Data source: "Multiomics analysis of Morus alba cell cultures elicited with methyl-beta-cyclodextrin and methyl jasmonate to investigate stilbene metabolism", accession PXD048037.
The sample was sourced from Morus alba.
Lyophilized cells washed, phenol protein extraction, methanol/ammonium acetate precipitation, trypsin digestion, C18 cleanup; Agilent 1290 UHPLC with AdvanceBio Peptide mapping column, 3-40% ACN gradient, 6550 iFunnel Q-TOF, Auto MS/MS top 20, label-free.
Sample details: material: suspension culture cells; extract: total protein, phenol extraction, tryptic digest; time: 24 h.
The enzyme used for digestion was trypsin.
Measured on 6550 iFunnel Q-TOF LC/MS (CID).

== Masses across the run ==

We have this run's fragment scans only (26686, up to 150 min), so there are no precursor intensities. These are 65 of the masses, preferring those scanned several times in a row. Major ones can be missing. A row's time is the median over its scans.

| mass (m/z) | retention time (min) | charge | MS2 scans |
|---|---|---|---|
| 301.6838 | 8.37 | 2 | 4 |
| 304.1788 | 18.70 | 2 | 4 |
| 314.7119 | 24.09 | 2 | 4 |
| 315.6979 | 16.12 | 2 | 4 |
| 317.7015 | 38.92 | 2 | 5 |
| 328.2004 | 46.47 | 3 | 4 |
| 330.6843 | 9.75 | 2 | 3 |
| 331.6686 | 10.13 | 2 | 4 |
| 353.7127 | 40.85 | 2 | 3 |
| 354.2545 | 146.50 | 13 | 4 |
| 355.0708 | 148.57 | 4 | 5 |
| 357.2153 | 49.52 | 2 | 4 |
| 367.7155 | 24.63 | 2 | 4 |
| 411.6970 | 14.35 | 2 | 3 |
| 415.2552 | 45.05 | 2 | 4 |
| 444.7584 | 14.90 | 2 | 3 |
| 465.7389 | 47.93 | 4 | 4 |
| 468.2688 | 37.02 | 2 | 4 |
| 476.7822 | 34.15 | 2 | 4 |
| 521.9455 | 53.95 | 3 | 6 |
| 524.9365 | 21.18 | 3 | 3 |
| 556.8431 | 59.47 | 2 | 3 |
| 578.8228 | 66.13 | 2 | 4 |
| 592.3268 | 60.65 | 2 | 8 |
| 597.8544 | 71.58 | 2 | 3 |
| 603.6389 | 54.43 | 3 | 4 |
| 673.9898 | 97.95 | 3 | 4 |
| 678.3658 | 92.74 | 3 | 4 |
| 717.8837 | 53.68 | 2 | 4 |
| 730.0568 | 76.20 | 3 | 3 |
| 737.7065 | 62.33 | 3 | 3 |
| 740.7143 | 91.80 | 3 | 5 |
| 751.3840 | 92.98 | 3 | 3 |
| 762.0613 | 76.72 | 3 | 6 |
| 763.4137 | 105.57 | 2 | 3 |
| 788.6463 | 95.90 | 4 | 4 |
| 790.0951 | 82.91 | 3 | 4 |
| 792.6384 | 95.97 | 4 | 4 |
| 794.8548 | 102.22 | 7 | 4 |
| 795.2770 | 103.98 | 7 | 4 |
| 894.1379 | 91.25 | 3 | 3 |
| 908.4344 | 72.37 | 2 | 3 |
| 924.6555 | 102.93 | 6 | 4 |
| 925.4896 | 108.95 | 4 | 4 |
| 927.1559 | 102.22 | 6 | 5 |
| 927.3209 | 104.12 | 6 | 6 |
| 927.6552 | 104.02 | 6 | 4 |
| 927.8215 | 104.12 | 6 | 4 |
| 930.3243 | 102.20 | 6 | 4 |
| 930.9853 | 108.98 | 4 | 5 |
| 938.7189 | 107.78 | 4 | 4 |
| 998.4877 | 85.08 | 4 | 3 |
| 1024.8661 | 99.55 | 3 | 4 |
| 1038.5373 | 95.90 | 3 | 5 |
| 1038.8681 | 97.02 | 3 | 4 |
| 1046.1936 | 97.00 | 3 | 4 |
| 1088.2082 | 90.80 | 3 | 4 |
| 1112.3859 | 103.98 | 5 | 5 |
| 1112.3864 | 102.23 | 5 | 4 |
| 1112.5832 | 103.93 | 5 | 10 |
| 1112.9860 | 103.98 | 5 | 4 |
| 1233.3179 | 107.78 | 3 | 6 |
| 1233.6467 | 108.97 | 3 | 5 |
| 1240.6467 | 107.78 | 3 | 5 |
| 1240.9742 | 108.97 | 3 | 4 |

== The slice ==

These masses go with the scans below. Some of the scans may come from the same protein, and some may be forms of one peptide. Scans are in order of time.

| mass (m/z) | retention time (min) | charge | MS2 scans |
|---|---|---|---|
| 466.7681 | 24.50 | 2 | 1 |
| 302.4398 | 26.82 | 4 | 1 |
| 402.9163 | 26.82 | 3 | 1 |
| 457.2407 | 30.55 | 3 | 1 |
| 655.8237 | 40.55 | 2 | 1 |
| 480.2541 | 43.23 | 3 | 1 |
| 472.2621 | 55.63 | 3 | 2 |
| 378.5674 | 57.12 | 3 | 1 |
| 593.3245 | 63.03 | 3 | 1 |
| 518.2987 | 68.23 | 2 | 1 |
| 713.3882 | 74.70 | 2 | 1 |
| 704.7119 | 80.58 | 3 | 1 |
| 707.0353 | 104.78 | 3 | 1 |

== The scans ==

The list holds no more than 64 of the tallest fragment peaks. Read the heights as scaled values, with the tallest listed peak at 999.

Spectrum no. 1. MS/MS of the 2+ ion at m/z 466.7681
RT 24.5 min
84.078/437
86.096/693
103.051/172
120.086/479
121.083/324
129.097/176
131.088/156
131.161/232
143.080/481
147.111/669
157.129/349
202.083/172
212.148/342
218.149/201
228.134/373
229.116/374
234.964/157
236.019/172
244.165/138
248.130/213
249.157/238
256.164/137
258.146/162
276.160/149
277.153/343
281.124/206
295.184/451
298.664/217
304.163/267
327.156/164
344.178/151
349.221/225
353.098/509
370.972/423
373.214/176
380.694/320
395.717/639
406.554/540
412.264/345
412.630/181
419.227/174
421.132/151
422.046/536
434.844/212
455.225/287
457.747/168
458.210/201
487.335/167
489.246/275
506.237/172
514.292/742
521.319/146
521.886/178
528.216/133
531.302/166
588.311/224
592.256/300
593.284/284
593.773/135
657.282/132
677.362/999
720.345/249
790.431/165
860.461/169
Putative IDs:
1) AALYGPAAAK (high, 90%)
From: Actin cytoskeleton-regulatory complex protein PAN1 (L484_013717, W9QLD4, Morus notabilis)
Fragment ions:
mz,ion
86.096,L/I immonium
143.080,b2
147.111,y1
218.149,y2
256.164,b3
395.717,y8^2
419.227,b4
457.747,p-H2O^2
514.292,y6
677.362,y7
790.431,y8

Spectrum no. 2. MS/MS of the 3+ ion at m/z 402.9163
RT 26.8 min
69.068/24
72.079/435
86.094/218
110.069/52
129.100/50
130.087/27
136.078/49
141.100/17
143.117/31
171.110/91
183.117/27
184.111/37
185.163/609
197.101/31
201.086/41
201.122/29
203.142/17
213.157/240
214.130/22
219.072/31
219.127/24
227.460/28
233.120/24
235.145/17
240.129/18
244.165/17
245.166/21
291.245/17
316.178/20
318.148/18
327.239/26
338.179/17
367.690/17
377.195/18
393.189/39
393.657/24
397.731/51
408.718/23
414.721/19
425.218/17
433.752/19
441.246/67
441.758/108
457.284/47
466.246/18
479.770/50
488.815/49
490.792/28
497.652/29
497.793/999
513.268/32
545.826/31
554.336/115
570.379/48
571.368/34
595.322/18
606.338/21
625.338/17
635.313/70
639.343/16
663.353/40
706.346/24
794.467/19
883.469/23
Putative IDs:
1) VILSSHLGRPK (very high, 99%)
From: Phosphoglycerate kinase (L484_003011, W9R524, Morus notabilis)
Fragment ions:
mz,ion
72.079,V immonium
86.094,L/I immonium
110.069,H immonium
130.087,y1-NH3
185.163,a2
201.122,int(LS)
213.157,b2
214.130,int(GR)
244.165,y2
397.731,y7^2
441.246,y8^2
457.284,y4
497.793,y9^2
545.826,y10-NH3^2
554.336,y10^2
570.379,y5
794.467,y7

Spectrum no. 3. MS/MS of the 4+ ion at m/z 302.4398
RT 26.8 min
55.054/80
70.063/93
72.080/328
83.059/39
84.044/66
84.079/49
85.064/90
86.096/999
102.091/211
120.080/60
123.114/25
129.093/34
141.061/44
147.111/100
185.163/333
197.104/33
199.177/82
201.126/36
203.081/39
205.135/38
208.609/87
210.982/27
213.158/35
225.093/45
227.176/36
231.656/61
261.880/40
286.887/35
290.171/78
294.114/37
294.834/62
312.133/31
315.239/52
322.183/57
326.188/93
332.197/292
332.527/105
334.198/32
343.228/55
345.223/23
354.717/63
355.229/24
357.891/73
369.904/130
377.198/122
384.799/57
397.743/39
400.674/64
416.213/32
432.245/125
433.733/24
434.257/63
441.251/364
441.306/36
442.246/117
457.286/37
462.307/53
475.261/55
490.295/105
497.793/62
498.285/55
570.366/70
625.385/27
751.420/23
The same neutral mass as scan 2, at another charge and at about the same time. Shared peaks include scan 2's b2, y4, y5, y8^2 and y9^2.
Putative IDs:
1) VILSSHLGRPK (high, 95%)
From: Phosphoglycerate kinase (L484_003011, W9R524, Morus notabilis)
Fragment ions:
mz,ion
70.063,P immonium
72.080,V immonium
86.096,L/I immonium
147.111,y1
185.163,a2
213.158,b2
227.176,int(IL)
332.197,y9^3
397.743,y7^2
432.245,y8-H2O^2
441.251,y8^2
457.286,y4
497.793,y9^2
570.366,y5

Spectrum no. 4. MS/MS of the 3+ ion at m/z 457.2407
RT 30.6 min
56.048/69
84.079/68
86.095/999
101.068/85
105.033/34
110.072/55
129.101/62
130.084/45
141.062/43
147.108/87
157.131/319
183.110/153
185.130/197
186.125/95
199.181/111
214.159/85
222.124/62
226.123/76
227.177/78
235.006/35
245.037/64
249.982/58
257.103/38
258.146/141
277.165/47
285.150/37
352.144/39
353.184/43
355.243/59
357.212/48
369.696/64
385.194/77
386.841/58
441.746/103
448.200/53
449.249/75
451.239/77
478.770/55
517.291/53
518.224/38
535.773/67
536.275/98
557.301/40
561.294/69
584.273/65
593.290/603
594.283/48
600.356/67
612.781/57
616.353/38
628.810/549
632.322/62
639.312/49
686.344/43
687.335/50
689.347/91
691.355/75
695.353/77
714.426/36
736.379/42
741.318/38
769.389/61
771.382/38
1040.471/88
Putative IDs:
1) LADSTIHDLQEK (very high, 99%)
From: ferroxidase (L484_022224, W9R035, Morus notabilis)
Fragment ions:
mz,ion
86.095,L/I immonium
110.072,H immonium
129.101,y1-H2O
130.084,y1-NH3
157.131,a2
185.130,b2
258.146,y2-H2O
369.696,b7^2
385.194,y6^2
451.239,p-H2O^3
517.291,y4
535.773,y9^2
593.290,y10^2
628.810,y11^2
632.322,y5
769.389,y6

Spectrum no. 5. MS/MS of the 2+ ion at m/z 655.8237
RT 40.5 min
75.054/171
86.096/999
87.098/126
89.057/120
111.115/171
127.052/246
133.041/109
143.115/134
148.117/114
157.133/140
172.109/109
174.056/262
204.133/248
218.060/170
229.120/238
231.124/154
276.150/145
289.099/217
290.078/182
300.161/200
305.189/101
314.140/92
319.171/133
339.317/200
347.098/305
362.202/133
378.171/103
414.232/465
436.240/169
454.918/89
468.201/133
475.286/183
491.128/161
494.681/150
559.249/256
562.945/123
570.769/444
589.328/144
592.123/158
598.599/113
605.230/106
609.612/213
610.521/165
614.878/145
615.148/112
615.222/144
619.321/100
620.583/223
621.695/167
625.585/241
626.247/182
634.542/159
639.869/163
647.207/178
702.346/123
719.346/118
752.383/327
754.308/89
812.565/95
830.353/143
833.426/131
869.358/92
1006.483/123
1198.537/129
Putative IDs:
1) IGC(cam)EVYNLGTGK (very high, 99%)
From: UDP-glucose 4-epimerase (L484_002240, W9RMQ8, Morus notabilis)
Fragment ions:
mz,ion
86.096,L/I immonium
87.098,L/I immonium 13C
133.041,C(cam) immonium
204.133,y2
347.098,int(GC(cam)E)
362.202,y4
475.286,y5
559.249,b5
570.769,y10^2
589.328,y6
752.383,y7

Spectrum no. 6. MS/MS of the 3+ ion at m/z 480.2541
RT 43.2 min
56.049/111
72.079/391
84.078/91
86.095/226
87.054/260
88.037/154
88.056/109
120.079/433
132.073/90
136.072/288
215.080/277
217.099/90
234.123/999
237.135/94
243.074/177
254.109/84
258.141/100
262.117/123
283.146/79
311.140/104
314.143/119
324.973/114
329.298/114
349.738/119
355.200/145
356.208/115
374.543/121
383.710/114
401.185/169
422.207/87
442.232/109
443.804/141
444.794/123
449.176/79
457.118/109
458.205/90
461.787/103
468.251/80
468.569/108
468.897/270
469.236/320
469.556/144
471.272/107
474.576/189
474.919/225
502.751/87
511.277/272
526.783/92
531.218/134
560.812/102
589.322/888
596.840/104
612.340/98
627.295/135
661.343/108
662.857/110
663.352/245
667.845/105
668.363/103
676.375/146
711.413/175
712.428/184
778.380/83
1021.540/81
Putative IDs:
1) NFGVFYPNKQPK (high, 90%)
From: glucan endo-1,3-beta-D-glucosidase (V5XWU1, Morus alba)
Fragment ions:
mz,ion
72.079,V immonium
87.054,a1
120.079,F immonium
234.123,a2
262.117,b2
283.146,int(FY-CO)
311.140,int(FY)
355.200,y3-NH3
356.208,y6^2
401.185,b4-NH3
474.576,p-NH3^3
511.277,y8^2
560.812,y9^2
589.322,y10^2
662.857,y11^2
711.413,y6
1021.540,y8

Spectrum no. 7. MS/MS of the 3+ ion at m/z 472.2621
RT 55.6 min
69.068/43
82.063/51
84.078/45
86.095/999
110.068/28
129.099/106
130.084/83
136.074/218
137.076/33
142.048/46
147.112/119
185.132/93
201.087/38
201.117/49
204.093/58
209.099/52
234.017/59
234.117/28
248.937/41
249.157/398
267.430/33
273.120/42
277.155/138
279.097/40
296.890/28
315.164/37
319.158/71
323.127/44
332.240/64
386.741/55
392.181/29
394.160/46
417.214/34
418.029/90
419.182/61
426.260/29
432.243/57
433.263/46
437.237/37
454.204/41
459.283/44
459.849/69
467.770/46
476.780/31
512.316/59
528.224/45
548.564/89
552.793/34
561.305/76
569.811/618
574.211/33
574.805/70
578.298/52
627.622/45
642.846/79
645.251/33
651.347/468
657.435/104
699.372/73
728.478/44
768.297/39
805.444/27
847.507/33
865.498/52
Putative IDs:
1) IYDASHAVLNALK (very high, 99%)
From: glucan endo-1,3-beta-D-glucosidase (V5XWU1, Morus alba)
Fragment ions:
mz,ion
86.095,L/I immonium
110.068,H immonium
130.084,y1-NH3
136.074,Y immonium
137.076,Y immonium 13C
147.112,y1
249.157,a2
277.155,b2
279.097,int(YD)
392.181,b3
433.263,y8^2
467.770,y9-H2O^2
476.780,y9^2
561.305,y11-NH3^2
569.811,y11^2
578.298,b11^2
651.347,y12^2
657.435,y6
728.478,y7

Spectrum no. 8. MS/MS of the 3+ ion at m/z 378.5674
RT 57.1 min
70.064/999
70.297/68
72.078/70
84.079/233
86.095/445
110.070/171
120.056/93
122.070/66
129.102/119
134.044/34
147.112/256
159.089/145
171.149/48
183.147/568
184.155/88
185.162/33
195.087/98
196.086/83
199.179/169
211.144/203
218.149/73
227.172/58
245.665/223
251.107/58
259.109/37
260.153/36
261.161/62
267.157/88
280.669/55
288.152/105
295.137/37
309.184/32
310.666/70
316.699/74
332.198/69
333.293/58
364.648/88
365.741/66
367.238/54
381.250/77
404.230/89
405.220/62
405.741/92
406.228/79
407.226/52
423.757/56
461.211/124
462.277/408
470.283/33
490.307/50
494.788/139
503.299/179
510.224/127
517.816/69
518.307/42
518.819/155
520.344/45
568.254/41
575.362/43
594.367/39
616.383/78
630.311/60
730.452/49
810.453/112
Putative IDs:
1) PIIGHLVWAK (very high, 99%)
From: glucan endo-1,3-beta-D-glucosidase (V5XWU1, Morus alba)
Fragment ions:
mz,ion
70.064,P immonium
72.078,V immonium
86.095,L/I immonium
110.070,H immonium
129.102,y1-H2O
147.112,y1
159.089,W immonium
183.147,a2
195.087,int(GH)
211.144,b2
218.149,y2
365.741,b7^2
381.250,b4
404.230,y3
405.741,y7^2
462.277,y8^2
503.299,y4
518.307,b5
518.819,y9^2
616.383,y5
730.452,b7
810.453,y7

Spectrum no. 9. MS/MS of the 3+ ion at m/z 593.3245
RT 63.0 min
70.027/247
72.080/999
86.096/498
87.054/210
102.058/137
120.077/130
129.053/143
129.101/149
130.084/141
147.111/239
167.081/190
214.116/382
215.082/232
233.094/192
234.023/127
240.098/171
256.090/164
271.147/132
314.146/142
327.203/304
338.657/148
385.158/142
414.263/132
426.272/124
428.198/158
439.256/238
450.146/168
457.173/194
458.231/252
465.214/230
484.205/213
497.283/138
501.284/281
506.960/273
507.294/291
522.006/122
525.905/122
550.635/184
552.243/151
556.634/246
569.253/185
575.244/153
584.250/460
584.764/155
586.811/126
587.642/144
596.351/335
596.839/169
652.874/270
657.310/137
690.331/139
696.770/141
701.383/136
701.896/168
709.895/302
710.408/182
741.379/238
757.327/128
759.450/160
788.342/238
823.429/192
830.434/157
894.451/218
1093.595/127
Putative IDs:
1) EMVNLVVVAGYNDVKK (high, 90%)
From: Sucrose synthase (L484_011123, W9QMM2, Morus notabilis)
Fragment ions:
mz,ion
72.080,V immonium
86.096,L/I immonium
87.054,N immonium
129.101,y1-H2O
130.084,y1-NH3
147.111,y1
233.094,a2
457.173,b4-NH3
587.642,p-NH3^3
596.351,y11^2
652.874,y12^2
701.383,y13-NH3^2
709.895,y13^2
759.450,y14^2
823.429,y7
894.451,y8

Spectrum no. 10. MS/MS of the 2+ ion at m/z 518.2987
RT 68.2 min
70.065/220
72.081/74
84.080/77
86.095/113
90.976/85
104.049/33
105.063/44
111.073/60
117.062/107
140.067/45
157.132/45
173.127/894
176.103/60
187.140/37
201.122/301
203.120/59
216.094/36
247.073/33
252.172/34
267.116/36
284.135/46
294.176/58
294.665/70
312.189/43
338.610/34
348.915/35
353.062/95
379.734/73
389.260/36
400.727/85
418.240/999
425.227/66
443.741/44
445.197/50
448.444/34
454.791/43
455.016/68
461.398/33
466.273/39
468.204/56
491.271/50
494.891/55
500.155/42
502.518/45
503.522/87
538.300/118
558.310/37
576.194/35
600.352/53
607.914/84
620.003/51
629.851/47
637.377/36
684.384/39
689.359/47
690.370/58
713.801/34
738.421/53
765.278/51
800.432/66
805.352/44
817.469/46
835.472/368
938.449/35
Putative IDs:
1) SIPTVIMFK (very high, 99%)
From: Thioredoxin M4 (L484_002920, W9QYV9, Morus notabilis)
Fragment ions:
mz,ion
70.065,P immonium
72.081,V immonium
84.080,K-NH3 immonium
86.095,L/I immonium
173.127,a2
201.122,b2
294.176,y2
312.189,int(IPT)
418.240,y7^2
425.227,y3
466.273,y8-NH3^2
538.300,y4
637.377,y5
738.421,y6
817.469,y7-H2O
835.472,y7

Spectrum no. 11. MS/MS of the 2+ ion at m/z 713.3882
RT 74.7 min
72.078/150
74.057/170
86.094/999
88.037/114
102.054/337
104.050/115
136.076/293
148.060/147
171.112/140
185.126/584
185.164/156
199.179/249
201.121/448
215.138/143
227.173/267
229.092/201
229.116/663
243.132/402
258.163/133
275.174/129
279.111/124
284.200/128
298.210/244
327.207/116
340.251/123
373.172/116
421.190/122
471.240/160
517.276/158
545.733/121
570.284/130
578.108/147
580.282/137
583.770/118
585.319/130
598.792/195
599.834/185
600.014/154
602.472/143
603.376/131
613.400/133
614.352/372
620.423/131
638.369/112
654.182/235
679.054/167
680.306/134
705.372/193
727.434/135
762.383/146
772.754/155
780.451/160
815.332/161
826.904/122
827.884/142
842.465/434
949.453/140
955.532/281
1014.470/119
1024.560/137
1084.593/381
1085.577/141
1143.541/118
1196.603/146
Putative IDs:
1) EVLELDLPELQK (high, 90%)
From: Ornithine aminotransferase (L484_005328, W9QV49, Morus notabilis)
Fragment ions:
mz,ion
72.078,V immonium
86.094,L/I immonium
102.054,a1
201.121,a2
229.116,b2
275.174,y2
471.240,b4
614.352,y5
727.434,y6
842.465,y7
955.532,y8
1084.593,y9

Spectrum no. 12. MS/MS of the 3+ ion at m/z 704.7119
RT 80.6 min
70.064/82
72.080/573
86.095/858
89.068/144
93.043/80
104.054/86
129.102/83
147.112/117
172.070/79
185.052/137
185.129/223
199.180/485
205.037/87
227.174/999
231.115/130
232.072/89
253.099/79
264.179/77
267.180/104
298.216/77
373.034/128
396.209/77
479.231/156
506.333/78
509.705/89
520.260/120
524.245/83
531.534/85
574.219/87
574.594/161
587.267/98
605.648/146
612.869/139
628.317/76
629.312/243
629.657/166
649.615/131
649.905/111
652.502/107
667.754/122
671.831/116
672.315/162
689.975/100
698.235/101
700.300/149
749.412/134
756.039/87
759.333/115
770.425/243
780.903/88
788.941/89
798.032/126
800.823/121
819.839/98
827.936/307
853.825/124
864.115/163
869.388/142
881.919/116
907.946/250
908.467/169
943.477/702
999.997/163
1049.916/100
Putative IDs:
1) LLAC(cam)DWEEVRPDVVILGK (high, 90%)
From: Ornithine aminotransferase (L484_005328, W9QV49, Morus notabilis)
Fragment ions:
mz,ion
70.064,P immonium
72.080,V immonium
86.095,L/I immonium
129.102,y1-H2O
147.112,y1
185.129,int(LA)
199.180,a2
227.174,b2
232.072,int(AC(cam))
298.216,b3
612.869,y11^2
759.333,b6
770.425,y13^2
827.936,y14^2
907.946,y15^2
943.477,y16^2
999.997,y17^2

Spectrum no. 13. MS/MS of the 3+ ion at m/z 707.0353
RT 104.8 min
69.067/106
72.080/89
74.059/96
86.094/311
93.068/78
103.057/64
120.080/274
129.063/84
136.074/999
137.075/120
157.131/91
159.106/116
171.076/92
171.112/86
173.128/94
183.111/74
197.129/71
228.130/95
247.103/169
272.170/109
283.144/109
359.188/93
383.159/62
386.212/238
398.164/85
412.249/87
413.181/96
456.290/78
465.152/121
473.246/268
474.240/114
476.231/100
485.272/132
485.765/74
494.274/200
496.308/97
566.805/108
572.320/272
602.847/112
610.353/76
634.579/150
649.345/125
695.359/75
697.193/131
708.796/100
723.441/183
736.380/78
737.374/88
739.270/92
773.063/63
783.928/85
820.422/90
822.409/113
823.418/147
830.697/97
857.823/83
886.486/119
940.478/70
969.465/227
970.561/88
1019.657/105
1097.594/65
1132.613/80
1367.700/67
Putative IDs:
1) TPILANIYTYFSYVSNPR (very high, 99%)
From: glucan endo-1,3-beta-D-glucosidase (V5XWU1, Morus alba)
Fragment ions:
mz,ion
72.080,V immonium
74.059,a1
86.094,L/I immonium
120.080,F immonium
136.074,Y immonium
171.112,a2
272.170,y2
359.188,y6-H2O^2
386.212,y3
473.246,y4
476.231,y8-H2O^2
496.308,b5
572.320,y5
610.353,b6
723.441,b7
822.409,y7
886.486,b8
969.465,y8
1132.613,b10-H2O
1367.700,b12-NH3

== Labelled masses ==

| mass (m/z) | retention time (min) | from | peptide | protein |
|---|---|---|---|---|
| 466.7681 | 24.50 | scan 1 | AALYGPAAAK | Actin cytoskeleton-regulatory complex protein PAN1 (W9QLD4) |
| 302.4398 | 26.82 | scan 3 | VILSSHLGRPK | Phosphoglycerate kinase (W9R524) |
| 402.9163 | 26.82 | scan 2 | VILSSHLGRPK | Phosphoglycerate kinase (W9R524) |
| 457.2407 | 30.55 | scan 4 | LADSTIHDLQEK | ferroxidase (W9R035) |
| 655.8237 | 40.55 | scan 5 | IGC(cam)EVYNLGTGK | UDP-glucose 4-epimerase (W9RMQ8) |
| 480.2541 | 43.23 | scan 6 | NFGVFYPNKQPK | glucan endo-1,3-beta-D-glucosidase (V5XWU1) |
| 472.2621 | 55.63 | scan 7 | IYDASHAVLNALK | glucan endo-1,3-beta-D-glucosidase (V5XWU1) |
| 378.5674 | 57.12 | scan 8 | PIIGHLVWAK | glucan endo-1,3-beta-D-glucosidase (V5XWU1) |
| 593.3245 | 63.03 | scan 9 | EMVNLVVVAGYNDVKK | Sucrose synthase (W9QMM2) |
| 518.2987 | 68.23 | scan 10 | SIPTVIMFK | Thioredoxin M4 (W9QYV9) |
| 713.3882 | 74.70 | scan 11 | EVLELDLPELQK | Ornithine aminotransferase (W9QV49) |
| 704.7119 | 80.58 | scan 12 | LLAC(cam)DWEEVRPDVVILGK | Ornithine aminotransferase (W9QV49) |
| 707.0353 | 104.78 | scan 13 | TPILANIYTYFSYVSNPR | glucan endo-1,3-beta-D-glucosidase (V5XWU1) |

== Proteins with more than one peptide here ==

- Scans 6, 7, 8 and 13: 4 peptides of glucan endo-1,3-beta-D-glucosidase (V5XWU1, Morus alba). These scans cover residues 58-70, 184-211 and 322-333 of its 342 residues.
- Scans 11 and 12: 2 peptides of Ornithine aminotransferase (L484_005328, W9QV49, Morus notabilis). These scans cover residues 89-106 and 253-264 of its 293 residues.